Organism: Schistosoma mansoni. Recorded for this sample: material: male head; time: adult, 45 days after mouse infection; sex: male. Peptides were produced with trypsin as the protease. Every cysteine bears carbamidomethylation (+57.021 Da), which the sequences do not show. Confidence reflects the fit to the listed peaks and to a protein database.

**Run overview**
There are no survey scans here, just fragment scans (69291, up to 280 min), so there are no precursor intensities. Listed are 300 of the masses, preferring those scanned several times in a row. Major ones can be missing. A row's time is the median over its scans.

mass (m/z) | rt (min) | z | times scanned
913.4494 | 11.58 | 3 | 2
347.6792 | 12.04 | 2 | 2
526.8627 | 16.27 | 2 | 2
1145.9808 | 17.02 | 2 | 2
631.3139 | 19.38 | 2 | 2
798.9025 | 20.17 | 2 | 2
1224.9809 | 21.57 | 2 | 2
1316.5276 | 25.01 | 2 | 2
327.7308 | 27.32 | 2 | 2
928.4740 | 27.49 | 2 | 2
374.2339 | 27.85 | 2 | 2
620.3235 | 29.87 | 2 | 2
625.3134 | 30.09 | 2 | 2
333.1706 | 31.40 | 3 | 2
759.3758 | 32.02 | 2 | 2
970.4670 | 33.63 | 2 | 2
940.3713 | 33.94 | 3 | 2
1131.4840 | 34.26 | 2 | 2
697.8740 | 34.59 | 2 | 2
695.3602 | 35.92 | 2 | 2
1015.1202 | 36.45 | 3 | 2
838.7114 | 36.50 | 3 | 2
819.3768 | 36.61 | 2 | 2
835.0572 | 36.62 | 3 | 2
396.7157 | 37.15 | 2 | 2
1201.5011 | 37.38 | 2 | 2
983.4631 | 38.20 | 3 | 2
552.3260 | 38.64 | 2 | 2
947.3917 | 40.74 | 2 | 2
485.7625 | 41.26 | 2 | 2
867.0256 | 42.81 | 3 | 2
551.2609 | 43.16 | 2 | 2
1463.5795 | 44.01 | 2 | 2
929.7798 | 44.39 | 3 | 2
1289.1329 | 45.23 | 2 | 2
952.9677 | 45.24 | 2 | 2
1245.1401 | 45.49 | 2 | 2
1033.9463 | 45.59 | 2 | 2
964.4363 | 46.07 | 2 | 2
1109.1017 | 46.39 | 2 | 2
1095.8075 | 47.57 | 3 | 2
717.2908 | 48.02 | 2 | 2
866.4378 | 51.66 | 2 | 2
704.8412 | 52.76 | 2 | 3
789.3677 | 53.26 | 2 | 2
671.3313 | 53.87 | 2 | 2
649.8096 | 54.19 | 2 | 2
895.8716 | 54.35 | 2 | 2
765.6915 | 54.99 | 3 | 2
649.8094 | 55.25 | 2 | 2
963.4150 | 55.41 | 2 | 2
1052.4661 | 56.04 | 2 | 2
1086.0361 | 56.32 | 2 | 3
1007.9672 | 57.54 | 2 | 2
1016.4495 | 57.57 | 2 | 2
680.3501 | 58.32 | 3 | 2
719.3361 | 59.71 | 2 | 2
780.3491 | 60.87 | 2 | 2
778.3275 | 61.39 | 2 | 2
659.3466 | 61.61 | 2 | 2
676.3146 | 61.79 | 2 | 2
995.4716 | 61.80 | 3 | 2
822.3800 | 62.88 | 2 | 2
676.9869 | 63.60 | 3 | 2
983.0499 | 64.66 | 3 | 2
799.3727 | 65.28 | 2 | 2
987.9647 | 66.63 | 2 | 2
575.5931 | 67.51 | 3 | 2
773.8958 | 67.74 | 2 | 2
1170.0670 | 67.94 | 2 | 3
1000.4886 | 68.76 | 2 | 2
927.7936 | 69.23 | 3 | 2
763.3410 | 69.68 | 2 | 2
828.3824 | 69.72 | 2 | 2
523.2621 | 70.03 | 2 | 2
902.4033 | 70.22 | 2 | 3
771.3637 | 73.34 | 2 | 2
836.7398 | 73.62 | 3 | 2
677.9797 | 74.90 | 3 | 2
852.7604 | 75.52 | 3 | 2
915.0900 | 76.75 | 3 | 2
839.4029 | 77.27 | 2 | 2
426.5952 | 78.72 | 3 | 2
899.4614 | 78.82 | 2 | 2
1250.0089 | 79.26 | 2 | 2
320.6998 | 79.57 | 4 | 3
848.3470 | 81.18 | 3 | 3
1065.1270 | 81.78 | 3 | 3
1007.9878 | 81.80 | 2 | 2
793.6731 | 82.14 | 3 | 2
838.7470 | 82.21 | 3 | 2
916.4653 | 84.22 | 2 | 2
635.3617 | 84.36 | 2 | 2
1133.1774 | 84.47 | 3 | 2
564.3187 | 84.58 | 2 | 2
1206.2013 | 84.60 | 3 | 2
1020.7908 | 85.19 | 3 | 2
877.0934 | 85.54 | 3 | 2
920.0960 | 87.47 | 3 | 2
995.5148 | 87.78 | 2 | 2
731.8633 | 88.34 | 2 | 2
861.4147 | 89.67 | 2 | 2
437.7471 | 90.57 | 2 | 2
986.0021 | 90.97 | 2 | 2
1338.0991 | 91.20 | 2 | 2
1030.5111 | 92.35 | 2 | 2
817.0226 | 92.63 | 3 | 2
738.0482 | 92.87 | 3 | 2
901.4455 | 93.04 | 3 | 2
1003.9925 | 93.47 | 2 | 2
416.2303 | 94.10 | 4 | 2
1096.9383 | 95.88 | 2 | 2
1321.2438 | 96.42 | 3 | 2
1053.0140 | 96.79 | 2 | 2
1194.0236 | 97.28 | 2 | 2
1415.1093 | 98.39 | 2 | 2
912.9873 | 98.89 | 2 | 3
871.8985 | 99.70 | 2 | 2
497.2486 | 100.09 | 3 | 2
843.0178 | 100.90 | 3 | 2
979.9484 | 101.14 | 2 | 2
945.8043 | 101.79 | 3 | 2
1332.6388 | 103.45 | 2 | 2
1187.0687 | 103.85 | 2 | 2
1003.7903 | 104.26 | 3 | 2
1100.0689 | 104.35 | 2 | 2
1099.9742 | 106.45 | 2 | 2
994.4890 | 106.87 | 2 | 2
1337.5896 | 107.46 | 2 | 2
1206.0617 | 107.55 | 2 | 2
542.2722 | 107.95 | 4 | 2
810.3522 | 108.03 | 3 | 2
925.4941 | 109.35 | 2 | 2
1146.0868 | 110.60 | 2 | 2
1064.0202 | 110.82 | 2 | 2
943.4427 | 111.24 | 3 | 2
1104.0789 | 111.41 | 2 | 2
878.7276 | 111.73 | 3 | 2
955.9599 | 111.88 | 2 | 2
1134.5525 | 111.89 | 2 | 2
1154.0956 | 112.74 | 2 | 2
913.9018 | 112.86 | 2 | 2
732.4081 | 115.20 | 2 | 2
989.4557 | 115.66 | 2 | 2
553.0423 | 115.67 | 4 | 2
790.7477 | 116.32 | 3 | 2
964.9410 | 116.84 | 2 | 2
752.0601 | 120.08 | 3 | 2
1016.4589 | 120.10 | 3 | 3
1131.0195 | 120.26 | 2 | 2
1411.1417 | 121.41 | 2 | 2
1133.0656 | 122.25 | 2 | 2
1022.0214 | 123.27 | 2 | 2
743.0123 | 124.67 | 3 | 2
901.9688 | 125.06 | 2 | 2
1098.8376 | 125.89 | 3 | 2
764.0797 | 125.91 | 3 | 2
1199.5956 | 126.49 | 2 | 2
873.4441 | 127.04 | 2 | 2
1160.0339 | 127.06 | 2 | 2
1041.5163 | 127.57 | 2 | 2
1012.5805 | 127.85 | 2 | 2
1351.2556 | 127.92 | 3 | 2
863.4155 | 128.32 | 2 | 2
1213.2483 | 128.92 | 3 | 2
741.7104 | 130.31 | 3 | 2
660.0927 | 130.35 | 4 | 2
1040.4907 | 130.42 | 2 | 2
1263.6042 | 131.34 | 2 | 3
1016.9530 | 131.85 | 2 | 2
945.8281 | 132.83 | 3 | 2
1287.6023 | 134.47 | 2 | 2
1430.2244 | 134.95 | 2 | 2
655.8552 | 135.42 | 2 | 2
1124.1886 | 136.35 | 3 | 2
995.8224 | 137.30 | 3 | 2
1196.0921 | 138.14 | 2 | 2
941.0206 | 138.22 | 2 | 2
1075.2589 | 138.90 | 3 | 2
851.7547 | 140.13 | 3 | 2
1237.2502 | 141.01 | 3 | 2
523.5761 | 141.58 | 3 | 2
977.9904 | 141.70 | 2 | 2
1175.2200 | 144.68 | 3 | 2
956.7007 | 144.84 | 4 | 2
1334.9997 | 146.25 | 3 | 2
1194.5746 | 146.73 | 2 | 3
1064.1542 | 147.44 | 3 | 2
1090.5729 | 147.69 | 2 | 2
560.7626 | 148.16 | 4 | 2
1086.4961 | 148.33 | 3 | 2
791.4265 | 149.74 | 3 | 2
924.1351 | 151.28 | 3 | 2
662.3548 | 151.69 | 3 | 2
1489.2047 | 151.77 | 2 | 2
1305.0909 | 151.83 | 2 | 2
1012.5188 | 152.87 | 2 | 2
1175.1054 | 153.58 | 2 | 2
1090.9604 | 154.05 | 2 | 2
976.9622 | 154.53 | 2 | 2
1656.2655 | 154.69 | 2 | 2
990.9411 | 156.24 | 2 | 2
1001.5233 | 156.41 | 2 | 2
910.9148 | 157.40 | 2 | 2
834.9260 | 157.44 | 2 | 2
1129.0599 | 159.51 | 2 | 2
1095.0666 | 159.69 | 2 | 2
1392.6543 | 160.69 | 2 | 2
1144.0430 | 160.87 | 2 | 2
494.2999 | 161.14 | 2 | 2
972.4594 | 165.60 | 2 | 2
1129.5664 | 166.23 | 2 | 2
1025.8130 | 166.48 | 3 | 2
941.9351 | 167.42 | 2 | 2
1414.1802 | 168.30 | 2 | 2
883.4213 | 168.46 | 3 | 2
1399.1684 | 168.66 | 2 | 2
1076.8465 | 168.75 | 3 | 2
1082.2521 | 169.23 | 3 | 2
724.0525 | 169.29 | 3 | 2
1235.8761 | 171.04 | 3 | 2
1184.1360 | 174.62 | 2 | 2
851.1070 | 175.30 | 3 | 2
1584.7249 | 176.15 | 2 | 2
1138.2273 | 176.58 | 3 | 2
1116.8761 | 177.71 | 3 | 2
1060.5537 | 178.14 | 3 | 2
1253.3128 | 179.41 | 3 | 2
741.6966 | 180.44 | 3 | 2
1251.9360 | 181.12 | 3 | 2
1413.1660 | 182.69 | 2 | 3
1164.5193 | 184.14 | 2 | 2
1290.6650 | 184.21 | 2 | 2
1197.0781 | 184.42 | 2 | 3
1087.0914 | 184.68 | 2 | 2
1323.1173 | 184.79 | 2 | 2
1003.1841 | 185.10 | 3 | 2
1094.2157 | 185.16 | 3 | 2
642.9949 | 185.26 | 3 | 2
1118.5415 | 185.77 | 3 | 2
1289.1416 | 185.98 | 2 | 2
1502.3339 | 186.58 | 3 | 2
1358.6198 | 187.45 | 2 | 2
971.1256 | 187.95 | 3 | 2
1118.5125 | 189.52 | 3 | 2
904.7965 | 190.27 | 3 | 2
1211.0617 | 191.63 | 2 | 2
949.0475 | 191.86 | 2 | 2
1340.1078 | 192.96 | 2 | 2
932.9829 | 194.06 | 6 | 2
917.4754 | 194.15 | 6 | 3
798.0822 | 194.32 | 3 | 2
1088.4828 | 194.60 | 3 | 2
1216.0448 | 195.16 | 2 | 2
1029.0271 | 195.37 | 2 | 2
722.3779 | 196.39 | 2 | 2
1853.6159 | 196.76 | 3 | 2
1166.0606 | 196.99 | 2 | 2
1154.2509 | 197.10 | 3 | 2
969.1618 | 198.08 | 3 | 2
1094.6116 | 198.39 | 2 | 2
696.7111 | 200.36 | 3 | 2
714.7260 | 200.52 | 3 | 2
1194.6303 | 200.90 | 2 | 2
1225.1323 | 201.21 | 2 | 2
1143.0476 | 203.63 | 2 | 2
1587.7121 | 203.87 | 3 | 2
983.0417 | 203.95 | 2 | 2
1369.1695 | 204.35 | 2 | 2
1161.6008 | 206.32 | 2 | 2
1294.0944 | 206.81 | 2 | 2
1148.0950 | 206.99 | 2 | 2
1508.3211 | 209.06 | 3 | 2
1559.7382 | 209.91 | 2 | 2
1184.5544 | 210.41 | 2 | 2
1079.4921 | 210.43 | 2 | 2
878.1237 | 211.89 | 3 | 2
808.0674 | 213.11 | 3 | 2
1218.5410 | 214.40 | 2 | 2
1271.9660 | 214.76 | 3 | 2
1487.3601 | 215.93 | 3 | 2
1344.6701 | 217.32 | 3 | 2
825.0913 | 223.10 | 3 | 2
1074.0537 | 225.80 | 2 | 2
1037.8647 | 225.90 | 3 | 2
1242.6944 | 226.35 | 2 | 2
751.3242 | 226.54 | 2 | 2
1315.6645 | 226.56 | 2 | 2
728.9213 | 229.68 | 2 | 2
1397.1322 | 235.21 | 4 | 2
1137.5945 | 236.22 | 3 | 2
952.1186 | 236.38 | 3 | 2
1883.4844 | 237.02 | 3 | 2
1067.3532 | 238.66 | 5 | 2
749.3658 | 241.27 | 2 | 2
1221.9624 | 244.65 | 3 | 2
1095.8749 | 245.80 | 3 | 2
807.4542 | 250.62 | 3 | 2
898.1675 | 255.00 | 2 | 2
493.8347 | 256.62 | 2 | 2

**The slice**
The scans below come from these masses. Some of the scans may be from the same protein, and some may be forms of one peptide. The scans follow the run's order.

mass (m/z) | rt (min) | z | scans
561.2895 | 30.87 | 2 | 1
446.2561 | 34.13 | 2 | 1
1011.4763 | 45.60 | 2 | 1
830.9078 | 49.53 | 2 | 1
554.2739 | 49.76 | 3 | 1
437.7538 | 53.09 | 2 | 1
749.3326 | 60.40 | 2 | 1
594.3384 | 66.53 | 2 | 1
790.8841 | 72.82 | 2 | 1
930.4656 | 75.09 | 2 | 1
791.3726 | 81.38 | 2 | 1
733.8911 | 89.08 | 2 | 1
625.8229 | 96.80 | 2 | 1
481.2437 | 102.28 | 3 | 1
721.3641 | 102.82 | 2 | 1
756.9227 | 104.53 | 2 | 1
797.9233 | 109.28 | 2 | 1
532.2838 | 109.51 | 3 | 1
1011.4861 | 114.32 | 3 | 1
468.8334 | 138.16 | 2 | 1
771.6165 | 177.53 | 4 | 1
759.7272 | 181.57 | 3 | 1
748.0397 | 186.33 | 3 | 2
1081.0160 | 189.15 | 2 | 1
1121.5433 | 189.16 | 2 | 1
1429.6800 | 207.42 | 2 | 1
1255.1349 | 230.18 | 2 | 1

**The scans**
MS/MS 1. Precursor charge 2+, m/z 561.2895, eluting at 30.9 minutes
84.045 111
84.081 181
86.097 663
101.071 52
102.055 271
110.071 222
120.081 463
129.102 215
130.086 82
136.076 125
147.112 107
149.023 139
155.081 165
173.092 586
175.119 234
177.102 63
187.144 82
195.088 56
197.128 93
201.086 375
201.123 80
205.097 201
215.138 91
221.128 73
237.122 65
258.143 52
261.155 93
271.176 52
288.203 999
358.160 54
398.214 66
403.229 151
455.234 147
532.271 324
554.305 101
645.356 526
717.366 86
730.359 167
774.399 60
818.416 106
Ranking:
- FGVTYVGHNK	0.99
Source protein: Putative mitochondrial import receptor subunit tom40 (G4VRE1)
Ion assignments:
84.081: immonium K-NH3
110.071: immonium H
120.081: immonium F
129.102: y1-H2O
130.086: y1-NH3
136.076: immonium Y
147.112: y1
177.102: a2
205.097: b2
258.143: internal GVT
261.155: y2
398.214: y3
455.234: y4
554.305: y5
717.366: y6
818.416: y7

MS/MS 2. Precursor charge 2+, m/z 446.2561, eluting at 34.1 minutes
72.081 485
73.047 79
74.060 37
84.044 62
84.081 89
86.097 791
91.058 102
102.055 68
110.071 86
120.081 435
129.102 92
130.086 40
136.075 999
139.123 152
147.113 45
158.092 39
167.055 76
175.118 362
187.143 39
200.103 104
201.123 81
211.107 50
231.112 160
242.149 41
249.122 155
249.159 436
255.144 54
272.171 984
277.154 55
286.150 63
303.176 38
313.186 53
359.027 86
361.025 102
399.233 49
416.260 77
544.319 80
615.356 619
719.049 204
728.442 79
Ranking:
- YIAQLQR	0.99
Source protein: Putative mitochondrial import receptor subunit tom40 (G4VRE1)
Ion assignments:
84.044: immonium Q-NH3
86.097: immonium L/I
136.075: immonium Y
158.092: y1-NH3
175.118: y1
200.103: internal AQ
242.149: internal QL
249.159: a2
277.154: b2
286.150: y2-NH3
303.176: y2
313.186: internal IAQ
399.233: y3-NH3
416.260: y3
544.319: y4
615.356: y5
728.442: y6

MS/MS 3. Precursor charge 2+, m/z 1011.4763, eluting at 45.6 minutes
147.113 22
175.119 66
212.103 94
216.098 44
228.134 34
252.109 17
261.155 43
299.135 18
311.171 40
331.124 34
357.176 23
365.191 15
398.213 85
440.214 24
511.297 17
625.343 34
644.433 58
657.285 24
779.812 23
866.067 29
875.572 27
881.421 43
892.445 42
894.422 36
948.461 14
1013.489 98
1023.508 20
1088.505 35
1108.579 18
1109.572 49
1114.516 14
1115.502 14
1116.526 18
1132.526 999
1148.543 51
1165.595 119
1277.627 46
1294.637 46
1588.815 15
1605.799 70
Ranking:
- SQDSPNVEGPGTVENIHNK	0.99
Source protein: Putative mitochondrial import receptor subunit tom40 (G4VRE1)
Ion assignments:
147.113: y1
212.103: internal GPG
216.098: b2
261.155: y2
299.135: internal SPN
311.171: internal PNV
331.124: b3
357.176: internal ENI
365.191: internal NIH
398.213: y3
440.214: internal PNVE
511.297: y4
625.343: y5
1108.579: y10
1165.595: y11
1294.637: y12

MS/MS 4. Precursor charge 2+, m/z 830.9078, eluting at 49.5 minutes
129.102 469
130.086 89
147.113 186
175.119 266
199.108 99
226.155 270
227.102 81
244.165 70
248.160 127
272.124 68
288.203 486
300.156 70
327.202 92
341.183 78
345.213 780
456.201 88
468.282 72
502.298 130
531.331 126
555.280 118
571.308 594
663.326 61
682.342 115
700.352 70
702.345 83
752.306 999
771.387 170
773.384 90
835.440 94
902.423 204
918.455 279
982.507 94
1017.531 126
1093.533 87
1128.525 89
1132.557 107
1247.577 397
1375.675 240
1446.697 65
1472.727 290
Ranking:
- STPKDDVFAEPEPTK	0.99
Source protein: Putative mitochondrial import receptor subunit tom40 (G4VRE1)
Ion assignments:
129.102: y1-H2O
130.086: y1-NH3
147.113: y1
199.108: internal TP
226.155: internal PK
227.102: internal EP
248.160: y2
327.202: y3-H2O
341.183: internal PKD
345.213: y3
555.280: internal PKDDV
571.308: y5
682.342: y6-H2O
700.352: y6
702.345: internal PKDDVF
771.387: y7
918.455: y8
1017.531: y9
1132.557: y10
1247.577: y11
1375.675: y12
1472.727: y13

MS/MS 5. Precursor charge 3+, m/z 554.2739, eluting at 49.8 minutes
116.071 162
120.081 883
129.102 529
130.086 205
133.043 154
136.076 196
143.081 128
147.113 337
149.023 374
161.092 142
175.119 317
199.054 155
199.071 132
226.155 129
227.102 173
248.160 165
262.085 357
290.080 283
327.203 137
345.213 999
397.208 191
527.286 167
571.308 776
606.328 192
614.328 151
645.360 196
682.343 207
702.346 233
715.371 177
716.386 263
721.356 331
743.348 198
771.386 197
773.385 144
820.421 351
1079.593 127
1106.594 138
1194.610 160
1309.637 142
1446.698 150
Same neutral mass as scan 4, at another charge and at about the same time. Recurring here: scan 4's y1, y2, y3, y5 and y7.
Ranking:
- STPKDDVFAEPEPTK	0.90
Source protein: Putative mitochondrial import receptor subunit tom40 (G4VRE1)
Ion assignments:
116.071: y2-NH3++
120.081: immonium F
129.102: y1-H2O
130.086: y1-NH3
147.113: y1
161.092: a2
226.155: internal PK
227.102: internal EP
248.160: y2
327.203: y3-H2O
345.213: y3
397.208: b4-NH3
571.308: y5
682.343: y6-H2O
702.346: internal PKDDVF
771.386: y7

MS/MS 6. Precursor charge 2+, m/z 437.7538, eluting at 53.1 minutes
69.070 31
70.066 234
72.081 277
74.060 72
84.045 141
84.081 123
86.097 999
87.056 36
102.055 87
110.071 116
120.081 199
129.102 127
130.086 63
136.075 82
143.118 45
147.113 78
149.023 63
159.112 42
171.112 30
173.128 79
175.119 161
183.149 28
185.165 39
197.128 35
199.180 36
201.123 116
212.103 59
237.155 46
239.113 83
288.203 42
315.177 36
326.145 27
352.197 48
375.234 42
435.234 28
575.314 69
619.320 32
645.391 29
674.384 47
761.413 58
Ranking:
- ISVAELSR	0.99
Source protein: Mitochondrial carrier protein-related (G4VEN7)
Ion assignments:
72.081: immonium V
84.045: immonium E-H2O
86.097: immonium L/I
102.055: immonium E
143.118: internal VA-CO
171.112: internal VA
173.128: a2
175.119: y1
201.123: b2
375.234: y3
575.314: y5
674.384: y6
761.413: y7

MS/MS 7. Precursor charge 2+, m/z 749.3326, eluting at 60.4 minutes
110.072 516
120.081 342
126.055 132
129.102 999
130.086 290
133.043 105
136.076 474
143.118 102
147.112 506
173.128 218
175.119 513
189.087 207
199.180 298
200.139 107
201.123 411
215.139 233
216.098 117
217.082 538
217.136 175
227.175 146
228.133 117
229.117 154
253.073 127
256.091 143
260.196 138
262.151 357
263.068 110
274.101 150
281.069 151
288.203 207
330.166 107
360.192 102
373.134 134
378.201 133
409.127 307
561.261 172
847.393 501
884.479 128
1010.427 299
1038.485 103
Ranking:
- ADSLTPDECSQFK	0.90
Source protein: Septin-7.1 (S5YE26)
Ion assignments:
120.081: immonium F
129.102: y1-H2O
130.086: y1-NH3
133.043: immonium C(cam)
147.112: y1
256.091: b3-H2O
274.101: b3
1010.427: y8

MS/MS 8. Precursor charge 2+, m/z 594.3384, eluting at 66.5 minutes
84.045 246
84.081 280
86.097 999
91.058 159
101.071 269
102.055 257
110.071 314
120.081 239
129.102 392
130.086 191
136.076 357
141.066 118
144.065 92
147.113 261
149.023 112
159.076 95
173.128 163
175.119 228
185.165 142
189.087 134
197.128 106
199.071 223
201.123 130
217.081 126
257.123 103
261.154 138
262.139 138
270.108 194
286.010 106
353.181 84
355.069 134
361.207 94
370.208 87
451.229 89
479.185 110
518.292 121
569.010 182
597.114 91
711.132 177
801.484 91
Ranking:
- ASEVGLLGTVNK	0.90
Source protein: Mitochondrial carrier protein-related (G4VEN7)
Ion assignments:
84.045: immonium E-H2O
84.081: immonium K-NH3
86.097: immonium L/I
102.055: immonium E
129.102: y1-H2O
130.086: y1-NH3
141.066: b2-H2O
147.113: y1
159.076: b2
261.154: y2
270.108: b3-H2O
518.292: y5
801.484: y8

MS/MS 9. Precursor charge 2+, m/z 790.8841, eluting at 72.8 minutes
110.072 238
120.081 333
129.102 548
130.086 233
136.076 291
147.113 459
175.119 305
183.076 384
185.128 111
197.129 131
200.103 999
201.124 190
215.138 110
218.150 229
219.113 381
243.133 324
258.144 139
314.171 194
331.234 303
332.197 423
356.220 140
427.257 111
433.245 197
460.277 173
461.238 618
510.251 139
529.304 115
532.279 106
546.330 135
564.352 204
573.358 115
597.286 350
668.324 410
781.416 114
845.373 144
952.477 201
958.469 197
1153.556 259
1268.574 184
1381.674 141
Ranking:
- AQIDSNGNIASSFEK	0.99
Source protein: Putative mitochondrial import receptor subunit tom40 (G4VRE1)
Ion assignments:
120.081: immonium F
129.102: y1-H2O
130.086: y1-NH3
147.113: y1
183.076: b2-NH3
185.128: internal IA
200.103: b2
258.144: y2-H2O
510.251: y4
597.286: y5
668.324: y6
781.416: y7
952.477: y9
1153.556: y11
1268.574: y12
1381.674: y13

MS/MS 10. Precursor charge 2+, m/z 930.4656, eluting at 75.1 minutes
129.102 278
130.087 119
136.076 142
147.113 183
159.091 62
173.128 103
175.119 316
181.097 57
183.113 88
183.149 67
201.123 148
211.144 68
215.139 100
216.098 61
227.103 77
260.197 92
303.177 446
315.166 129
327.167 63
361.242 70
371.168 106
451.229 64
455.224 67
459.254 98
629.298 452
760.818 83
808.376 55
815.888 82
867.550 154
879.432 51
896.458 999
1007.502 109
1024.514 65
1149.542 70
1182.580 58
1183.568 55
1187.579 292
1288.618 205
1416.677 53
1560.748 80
Ranking:
- VTVGSGATYQPGLPNDQR	0.99
Source protein: Septin-7.1 (S5YE26)
Ion assignments:
136.076: immonium Y
173.128: a2
175.119: y1
183.113: b2-H2O
183.149: internal LP-CO
201.123: b2
211.144: internal LP
216.098: internal SGA
303.177: y2
629.298: y5
879.432: y8-NH3
896.458: y8
1024.514: y9
1187.579: y10
1288.618: y11
1416.677: y13
1560.748: y15

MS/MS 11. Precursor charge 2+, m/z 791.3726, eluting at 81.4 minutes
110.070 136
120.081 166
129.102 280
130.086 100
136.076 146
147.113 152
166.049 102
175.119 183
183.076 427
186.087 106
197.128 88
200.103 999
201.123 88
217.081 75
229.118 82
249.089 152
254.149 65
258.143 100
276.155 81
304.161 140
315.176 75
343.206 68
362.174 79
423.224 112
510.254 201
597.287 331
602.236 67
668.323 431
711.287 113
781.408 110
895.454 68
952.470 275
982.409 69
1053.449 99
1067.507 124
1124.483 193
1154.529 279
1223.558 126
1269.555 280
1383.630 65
Against scan 9, this peptide measures about 0.98 Da heavier. Shared peaks include that scan's b2, y1, y4, y5, y6, y7 and y9. Moved by the same mass: that scan's y11 to 1154.529, y12 to 1269.555.
Ranking:
- AQIDSN[Deamidated]GNIASSFEK	0.99
Source protein: Putative mitochondrial import receptor subunit tom40 (G4VRE1)
Ion assignments:
120.081: immonium F
129.102: y1-H2O
130.086: y1-NH3
147.113: y1
183.076: b2-NH3
200.103: b2
201.123: internal ID-CO
229.118: internal ID
258.143: y2-H2O
276.155: y2
423.224: y3
510.254: y4
597.287: y5
668.323: y6
781.408: y7
895.454: y8
952.470: y9
1067.507: y10
1154.529: y11
1269.555: y12

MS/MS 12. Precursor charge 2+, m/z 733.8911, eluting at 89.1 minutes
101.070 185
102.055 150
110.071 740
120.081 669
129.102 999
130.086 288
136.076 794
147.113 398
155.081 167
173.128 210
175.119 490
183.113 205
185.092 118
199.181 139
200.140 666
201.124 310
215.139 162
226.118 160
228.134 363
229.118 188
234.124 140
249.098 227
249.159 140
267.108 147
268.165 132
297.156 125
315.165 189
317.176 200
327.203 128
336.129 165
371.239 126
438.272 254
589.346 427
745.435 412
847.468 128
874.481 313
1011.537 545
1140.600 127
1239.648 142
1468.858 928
Ranking:
- NIVEHEGVPGLFR	0.99
Source protein: Mitochondrial carrier protein-related (G4VEN7)
Ion assignments:
102.055: immonium E
110.071: immonium H
120.081: immonium F
155.081: internal PG
175.119: y1
200.140: a2
201.124: internal VE-CO
228.134: b2
229.118: internal VE
249.098: internal EH-H2O
267.108: internal EH
268.165: internal PGL
327.203: b3
589.346: y5
745.435: y7
874.481: y8
1011.537: y9
1239.648: y11

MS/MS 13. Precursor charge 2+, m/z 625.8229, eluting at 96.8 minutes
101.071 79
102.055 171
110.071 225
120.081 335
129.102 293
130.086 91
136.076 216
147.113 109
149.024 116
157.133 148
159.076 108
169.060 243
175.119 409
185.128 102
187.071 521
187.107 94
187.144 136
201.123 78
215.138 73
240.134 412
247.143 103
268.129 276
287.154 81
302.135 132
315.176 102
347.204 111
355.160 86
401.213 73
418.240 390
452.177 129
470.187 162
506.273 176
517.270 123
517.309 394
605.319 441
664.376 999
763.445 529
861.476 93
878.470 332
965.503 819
Ranking:
- EGVSDVFVAATR	0.99
Source protein: Rho GTPase (Rho1, Q9XZG7)
Ion assignments:
102.055: a1
120.081: immonium F
159.076: a2
169.060: b2-H2O
175.119: y1
187.071: b2
187.107: internal VS
247.143: internal VF
268.129: b3-H2O
302.135: internal VSD
347.204: y3
355.160: b4-H2O
401.213: y4-NH3
418.240: y4
470.187: b5-H2O
517.309: y5
664.376: y6
763.445: y7
878.470: y8
965.503: y9

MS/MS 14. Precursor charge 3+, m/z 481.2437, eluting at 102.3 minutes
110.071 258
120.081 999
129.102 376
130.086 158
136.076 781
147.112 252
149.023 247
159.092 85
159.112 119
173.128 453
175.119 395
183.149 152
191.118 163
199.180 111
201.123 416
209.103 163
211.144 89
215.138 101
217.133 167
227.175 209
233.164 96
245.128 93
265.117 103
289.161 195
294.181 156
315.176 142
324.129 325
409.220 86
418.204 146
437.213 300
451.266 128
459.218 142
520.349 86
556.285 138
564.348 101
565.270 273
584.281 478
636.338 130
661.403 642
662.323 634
Ranking:
- AHDIFPVPFEGGR	0.99
Source protein: Putative mitochondrial import receptor subunit tom40 (G4VRE1)
Ion assignments:
110.071: immonium H
120.081: immonium F
175.119: y1
209.103: b2
217.133: internal FP-CO
245.128: internal FP
289.161: y3
294.181: internal PVP
324.129: b3
409.220: a4
418.204: y4
437.213: b4
556.285: a5
565.270: y5
584.281: b5
662.323: y6

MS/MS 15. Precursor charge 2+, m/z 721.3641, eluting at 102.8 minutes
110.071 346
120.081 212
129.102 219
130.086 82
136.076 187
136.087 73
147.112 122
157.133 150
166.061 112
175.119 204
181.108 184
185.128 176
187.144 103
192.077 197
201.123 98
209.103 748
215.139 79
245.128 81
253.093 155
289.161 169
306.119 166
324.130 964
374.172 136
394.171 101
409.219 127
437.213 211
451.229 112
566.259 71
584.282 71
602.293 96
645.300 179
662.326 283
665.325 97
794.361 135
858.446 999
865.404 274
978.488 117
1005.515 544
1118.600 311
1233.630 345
The same neutral mass as scan 14, in a different charge state. Recurring here: that scan's b2, b3, b4, b5, y1, y3 and y6.
Ranking:
- AHDIFPVPFEGGR	0.99
Source protein: Putative mitochondrial import receptor subunit tom40 (G4VRE1)
Ion assignments:
110.071: immonium H
120.081: immonium F
175.119: y1
181.108: a2
209.103: b2
245.128: internal FP
253.093: internal HD
289.161: y3
306.119: b3-H2O
324.130: b3
374.172: internal PFE
409.219: a4
437.213: b4
584.282: b5
645.300: y6-NH3
662.326: y6
858.446: y8
1005.515: y9
1118.600: y10
1233.630: y11

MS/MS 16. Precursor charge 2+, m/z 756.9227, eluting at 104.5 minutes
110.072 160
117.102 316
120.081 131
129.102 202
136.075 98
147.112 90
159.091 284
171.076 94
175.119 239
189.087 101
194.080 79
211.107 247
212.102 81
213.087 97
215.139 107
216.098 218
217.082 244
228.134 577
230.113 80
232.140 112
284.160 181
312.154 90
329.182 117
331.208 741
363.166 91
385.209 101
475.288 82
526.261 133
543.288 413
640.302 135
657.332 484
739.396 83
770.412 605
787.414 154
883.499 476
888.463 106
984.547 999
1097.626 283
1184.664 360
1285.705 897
Ranking:
- VQTSLTLINPDVGR	0.99
Source protein: Putative mitochondrial import receptor subunit tom40 (G4VRE1)
Ion assignments:
171.076: internal TS-H2O
175.119: y1
189.087: internal TS
211.107: b2-NH3
212.102: internal NP
213.087: internal PD
215.139: internal LT
228.134: b2
230.113: internal QT
232.140: y2
312.154: b3-NH3
329.182: b3
331.208: y3
526.261: y5-NH3
543.288: y5
640.302: y6-NH3
657.332: y6
770.412: y7
883.499: y8
984.547: y9
1097.626: y10
1184.664: y11
1285.705: y12

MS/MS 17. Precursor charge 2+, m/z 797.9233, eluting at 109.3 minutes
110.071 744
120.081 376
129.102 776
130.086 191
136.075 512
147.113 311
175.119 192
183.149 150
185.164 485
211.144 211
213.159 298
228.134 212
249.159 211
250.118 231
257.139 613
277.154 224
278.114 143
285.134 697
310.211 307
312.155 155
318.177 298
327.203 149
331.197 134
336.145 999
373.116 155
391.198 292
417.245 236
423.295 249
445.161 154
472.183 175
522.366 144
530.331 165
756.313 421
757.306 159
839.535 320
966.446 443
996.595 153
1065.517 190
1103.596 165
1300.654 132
Ranking:
- HFCPDVPIVLVGNK	0.99
Source protein: Rho GTPase (Rho1, Q9XZG7)
Ion assignments:
110.071: immonium H
120.081: immonium F
129.102: y1-H2O
130.086: y1-NH3
147.113: y1
183.149: internal PI-CO
185.164: internal IV-CO
211.144: internal PI
213.159: internal IV
257.139: a2
285.134: b2
310.211: internal VPI
312.155: internal PDV
318.177: y3
373.116: internal CPD
417.245: y4
423.295: internal PIVL
445.161: b3
472.183: internal CPDV
522.366: internal PIVLV
530.331: y5
756.313: b6
839.535: y8
966.446: b8
1065.517: b9

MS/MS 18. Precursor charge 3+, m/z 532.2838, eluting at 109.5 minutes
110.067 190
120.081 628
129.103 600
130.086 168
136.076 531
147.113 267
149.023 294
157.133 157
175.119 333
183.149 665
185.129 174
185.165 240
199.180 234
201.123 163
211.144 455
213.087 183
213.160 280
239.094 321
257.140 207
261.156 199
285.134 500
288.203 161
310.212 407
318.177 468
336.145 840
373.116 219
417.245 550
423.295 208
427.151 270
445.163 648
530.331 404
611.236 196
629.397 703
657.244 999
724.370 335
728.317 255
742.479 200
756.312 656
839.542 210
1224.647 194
The same neutral mass as scan 17, at another charge and at about the same time. Shared peaks include scan 17's b2, b3, b6, y1, y3, y4 and y5.
Ranking:
- HFCPDVPIVLVGNK	0.99
Source protein: Rho GTPase (Rho1, Q9XZG7)
Ion assignments:
120.081: immonium F
129.103: y1-H2O
130.086: y1-NH3
147.113: y1
183.149: internal PI-CO
185.165: internal IV-CO
211.144: internal PI
213.087: internal PD
213.160: internal IV
257.140: a2
261.156: y2
285.134: b2
310.212: internal VPI
318.177: y3
373.116: internal CPD
417.245: y4
423.295: internal PIVL
427.151: b3-H2O
445.163: b3
530.331: y5
629.397: y6
657.244: b5
728.317: a6
742.479: y7
756.312: b6

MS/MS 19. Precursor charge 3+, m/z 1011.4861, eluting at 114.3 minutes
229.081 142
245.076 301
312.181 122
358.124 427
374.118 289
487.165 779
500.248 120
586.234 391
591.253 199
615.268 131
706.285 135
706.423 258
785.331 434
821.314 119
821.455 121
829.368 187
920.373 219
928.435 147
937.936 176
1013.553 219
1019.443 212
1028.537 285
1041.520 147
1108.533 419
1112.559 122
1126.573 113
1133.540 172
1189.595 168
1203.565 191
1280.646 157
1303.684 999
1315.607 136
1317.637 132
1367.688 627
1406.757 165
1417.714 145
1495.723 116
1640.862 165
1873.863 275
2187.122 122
Ranking:
- VSDTESYPVLM[Oxidation]GELQPSGNM[Oxidation]QAQIIHR	0.60
Source protein: Putative mitochondrial import receptor subunit tom40 (G4VRE1), if the peptide is right
Ion assignments:
312.181: y2
1126.573: y9
1303.684: y12-CH4SO
1367.688: y12
1495.723: y13
2187.122: y20-CH4SO

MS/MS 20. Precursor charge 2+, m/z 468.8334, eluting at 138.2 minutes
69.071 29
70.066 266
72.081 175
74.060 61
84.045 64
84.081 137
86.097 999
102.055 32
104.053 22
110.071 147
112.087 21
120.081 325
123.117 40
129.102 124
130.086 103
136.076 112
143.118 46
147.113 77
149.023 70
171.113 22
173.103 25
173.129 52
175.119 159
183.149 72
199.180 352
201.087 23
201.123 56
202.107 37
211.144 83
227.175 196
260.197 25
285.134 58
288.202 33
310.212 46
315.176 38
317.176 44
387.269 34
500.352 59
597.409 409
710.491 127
Ranking:
- LILPLVLR	0.99
Source protein: Putative high-affinity choline transporter (A0A3Q0KPT1)
Ion assignments:
70.066: immonium P
72.081: immonium V
86.097: immonium L/I
112.087: immonium R-NH3
175.119: y1
183.149: internal LP-CO
199.180: a2
211.144: internal LP
227.175: b2
288.202: y2
310.212: internal PLV
387.269: y3
500.352: y4
597.409: y5
710.491: y6

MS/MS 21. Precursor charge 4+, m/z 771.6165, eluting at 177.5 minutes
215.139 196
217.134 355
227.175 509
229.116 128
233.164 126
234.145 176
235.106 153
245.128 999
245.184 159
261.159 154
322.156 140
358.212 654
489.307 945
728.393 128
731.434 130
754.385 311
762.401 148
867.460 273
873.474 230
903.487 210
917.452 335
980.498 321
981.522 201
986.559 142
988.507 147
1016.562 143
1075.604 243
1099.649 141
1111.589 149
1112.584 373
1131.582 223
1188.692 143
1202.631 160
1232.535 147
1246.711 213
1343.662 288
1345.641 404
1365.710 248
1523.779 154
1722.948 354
Ranking:
- GDTDKDETLTFQEFISYIHDTETHLK	0.60
Source protein: Mitochondrial carrier protein-related (G4VEN7), if the peptide is right
Ion assignments:
728.393: y6
980.498: y8
1343.662: y11
Likely co-fragmented peptide: IIVTYPELHFLINNAGLAVSK (3+, m/z 771.44): b2 227.175, y2 234.145, y9 873.474, y10 986.559, y11 1099.649, y12 1246.711, y16 1722.948

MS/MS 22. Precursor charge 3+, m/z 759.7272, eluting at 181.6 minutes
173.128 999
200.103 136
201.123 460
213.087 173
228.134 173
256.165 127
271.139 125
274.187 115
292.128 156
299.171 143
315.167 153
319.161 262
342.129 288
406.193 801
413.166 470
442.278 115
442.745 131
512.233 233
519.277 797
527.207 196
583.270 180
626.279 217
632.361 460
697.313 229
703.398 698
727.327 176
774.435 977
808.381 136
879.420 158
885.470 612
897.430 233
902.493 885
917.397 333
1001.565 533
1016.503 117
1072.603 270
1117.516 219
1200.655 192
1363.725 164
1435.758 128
Ranking: no reliable match

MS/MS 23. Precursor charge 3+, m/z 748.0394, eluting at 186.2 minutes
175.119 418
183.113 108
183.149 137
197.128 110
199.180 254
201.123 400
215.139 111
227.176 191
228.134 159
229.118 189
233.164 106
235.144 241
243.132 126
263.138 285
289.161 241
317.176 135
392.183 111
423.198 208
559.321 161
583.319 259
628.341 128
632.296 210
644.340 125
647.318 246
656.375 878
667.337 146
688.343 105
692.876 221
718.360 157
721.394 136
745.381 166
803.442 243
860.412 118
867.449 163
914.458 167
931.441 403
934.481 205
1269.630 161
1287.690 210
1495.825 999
Ranking:
- VYVPTVFENYVADIEVDNR	0.90
Source protein: Rho GTPase (Rho1, Q9XZG7)
Ion assignments:
175.119: y1
235.144: a2
263.138: b2
289.161: y2
632.296: y5
745.381: y6
860.412: y7
931.441: y8

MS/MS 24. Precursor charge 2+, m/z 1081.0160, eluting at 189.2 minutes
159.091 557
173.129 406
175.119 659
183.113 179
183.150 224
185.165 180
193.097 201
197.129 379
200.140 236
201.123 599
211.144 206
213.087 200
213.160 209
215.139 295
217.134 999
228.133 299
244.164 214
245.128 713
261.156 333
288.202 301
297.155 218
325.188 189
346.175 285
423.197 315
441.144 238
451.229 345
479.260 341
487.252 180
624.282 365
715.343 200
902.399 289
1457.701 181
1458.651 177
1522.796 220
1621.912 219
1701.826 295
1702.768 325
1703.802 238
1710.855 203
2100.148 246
Ranking:
- LTPFPFTFSLCAMCNQVK	0.60
Source protein: Putative mitochondrial import receptor subunit tom40 (G4VRE1), if the peptide is right
Ion assignments:
197.129: b2-H2O
215.139: b2
1458.651: y12
1702.768: y14

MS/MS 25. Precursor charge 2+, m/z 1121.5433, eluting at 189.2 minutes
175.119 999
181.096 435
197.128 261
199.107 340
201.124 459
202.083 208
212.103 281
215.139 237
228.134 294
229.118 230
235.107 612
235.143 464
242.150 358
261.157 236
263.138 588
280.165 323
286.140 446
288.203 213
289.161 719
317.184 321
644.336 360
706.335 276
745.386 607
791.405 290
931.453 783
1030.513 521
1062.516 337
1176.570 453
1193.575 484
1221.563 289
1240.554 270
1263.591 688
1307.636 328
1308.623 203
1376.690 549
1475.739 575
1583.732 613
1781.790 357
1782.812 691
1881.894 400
The same neutral mass as scan 23, at another charge, but 3 min later. Shared peaks include scan 23's b2, y1, y2, y6 and y8.
Ranking:
- VYVPTVFENYVADIEVDNR	0.90
Source protein: Rho GTPase (Rho1, Q9XZG7)
Ion assignments:
175.119: y1
235.143: a2
263.138: b2
286.140: internal VAD
289.161: y2
745.386: y6
931.453: y8
1030.513: y9
1193.575: y10
1307.636: y11
1583.732: y13

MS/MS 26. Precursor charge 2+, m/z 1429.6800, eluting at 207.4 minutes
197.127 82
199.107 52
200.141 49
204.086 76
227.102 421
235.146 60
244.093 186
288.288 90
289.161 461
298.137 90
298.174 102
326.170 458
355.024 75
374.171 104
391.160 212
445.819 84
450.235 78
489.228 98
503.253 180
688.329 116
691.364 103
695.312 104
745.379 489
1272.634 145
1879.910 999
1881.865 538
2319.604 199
Ranking:
- DQFPEVYVPTVFENYVADIEVDNR	0.60
Source protein: Rho GTPase (Rho1, Q9XZG7), if the peptide is right
Ion assignments:
244.093: b2
289.161: y2
298.174: internal VPT
326.170: internal PEV
374.171: internal FPE
391.160: b3
503.253: y4
688.329: internal PTVFEN
745.379: y6

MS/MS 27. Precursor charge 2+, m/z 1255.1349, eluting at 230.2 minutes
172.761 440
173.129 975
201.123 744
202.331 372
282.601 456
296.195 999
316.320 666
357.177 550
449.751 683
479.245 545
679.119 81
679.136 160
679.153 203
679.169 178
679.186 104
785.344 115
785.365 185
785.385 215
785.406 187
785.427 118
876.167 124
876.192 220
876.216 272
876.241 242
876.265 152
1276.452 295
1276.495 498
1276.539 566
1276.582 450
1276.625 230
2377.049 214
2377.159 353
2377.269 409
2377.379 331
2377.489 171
Ranking:
- VPVVICSGTGRAADILDMAFNFR	0.60
Source protein: LSDAT_euk domain-containing protein (A0A5K4FE95), if the peptide is right
Ion assignments:
296.195: b3
785.385: y6

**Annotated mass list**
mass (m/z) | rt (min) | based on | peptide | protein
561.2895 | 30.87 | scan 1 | FGVTYVGHNK | Putative mitochondrial import receptor subunit tom40 (G4VRE1)
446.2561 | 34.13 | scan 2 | YIAQLQR | Putative mitochondrial import receptor subunit tom40 (G4VRE1)
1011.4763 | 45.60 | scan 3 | SQDSPNVEGPGTVENIHNK | Putative mitochondrial import receptor subunit tom40 (G4VRE1)
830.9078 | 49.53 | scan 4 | STPKDDVFAEPEPTK | Putative mitochondrial import receptor subunit tom40 (G4VRE1)
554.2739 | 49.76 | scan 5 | STPKDDVFAEPEPTK | Putative mitochondrial import receptor subunit tom40 (G4VRE1)
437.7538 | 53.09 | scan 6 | ISVAELSR | Mitochondrial carrier protein-related (G4VEN7)
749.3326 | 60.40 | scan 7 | ADSLTPDECSQFK | Septin-7.1 (S5YE26)
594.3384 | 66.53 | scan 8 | ASEVGLLGTVNK | Mitochondrial carrier protein-related (G4VEN7)
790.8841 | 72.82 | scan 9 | AQIDSNGNIASSFEK | Putative mitochondrial import receptor subunit tom40 (G4VRE1)
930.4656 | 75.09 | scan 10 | VTVGSGATYQPGLPNDQR | Septin-7.1 (S5YE26)
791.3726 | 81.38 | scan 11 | AQIDSN[Deamidated]GNIASSFEK | Putative mitochondrial import receptor subunit tom40 (G4VRE1)
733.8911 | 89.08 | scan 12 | NIVEHEGVPGLFR | Mitochondrial carrier protein-related (G4VEN7)
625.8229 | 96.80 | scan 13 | EGVSDVFVAATR | Rho1
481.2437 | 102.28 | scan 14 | AHDIFPVPFEGGR | Putative mitochondrial import receptor subunit tom40 (G4VRE1)
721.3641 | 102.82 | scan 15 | AHDIFPVPFEGGR | Putative mitochondrial import receptor subunit tom40 (G4VRE1)
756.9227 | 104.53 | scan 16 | VQTSLTLINPDVGR | Putative mitochondrial import receptor subunit tom40 (G4VRE1)
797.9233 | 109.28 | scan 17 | HFCPDVPIVLVGNK | Rho1
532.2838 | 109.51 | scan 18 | HFCPDVPIVLVGNK | Rho1
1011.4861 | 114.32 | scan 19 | VSDTESYPVLM[Oxidation]GELQPSGNM[Oxidation]QAQIIHR (uncertain) | Putative mitochondrial import receptor subunit tom40 (G4VRE1), if the peptide is right
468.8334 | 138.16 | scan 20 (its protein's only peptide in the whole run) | LILPLVLR | Putative high-affinity choline transporter (A0A3Q0KPT1) (rests on one peptide)
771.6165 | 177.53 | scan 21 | GDTDKDETLTFQEFISYIHDTETHLK (uncertain) | Mitochondrial carrier protein-related (G4VEN7), if the peptide is right
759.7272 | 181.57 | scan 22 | unknown | -
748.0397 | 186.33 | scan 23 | VYVPTVFENYVADIEVDNR | Rho1
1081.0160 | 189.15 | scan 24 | LTPFPFTFSLCAMCNQVK (uncertain) | Putative mitochondrial import receptor subunit tom40 (G4VRE1), if the peptide is right
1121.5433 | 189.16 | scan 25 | VYVPTVFENYVADIEVDNR | Rho1
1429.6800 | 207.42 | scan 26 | DQFPEVYVPTVFENYVADIEVDNR (uncertain) | Rho1, if the peptide is right
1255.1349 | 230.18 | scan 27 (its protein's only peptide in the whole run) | VPVVICSGTGRAADILDMAFNFR (uncertain) | LSDAT_euk domain-containing protein (A0A5K4FE95), if the peptide is right (rests on one peptide)

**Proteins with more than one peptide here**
- Scans 1, 2, 3, 4, 5, 9, 11, 14, 15 and 16: 7 peptides of Putative mitochondrial import receptor subunit tom40 (G4VRE1). These scans cover residues 8-54, 83-92, 128-134, 151-164 and 273-287 of its 318 residues. Scans 19 and 24 may belong here too.
- Scans 6, 8 and 12: 3 peptides of Mitochondrial carrier protein-related (G4VEN7). These scans cover residues 27-34, 219-230 and 430-442 of its 473 residues. Scan 21 may belong here too.
- Scans 7 and 10: 2 peptides of Septin-7.1 (S5YE26). These scans cover residues 201-218 and 257-269 of its 510 residues.
- Scans 13, 17, 18, 23 and 25: 3 peptides of Rho GTPase (Rho1, Q9XZG7). These scans cover residues 34-52, 106-119 and 166-177 of its 193 residues. Scan 26 may belong here too.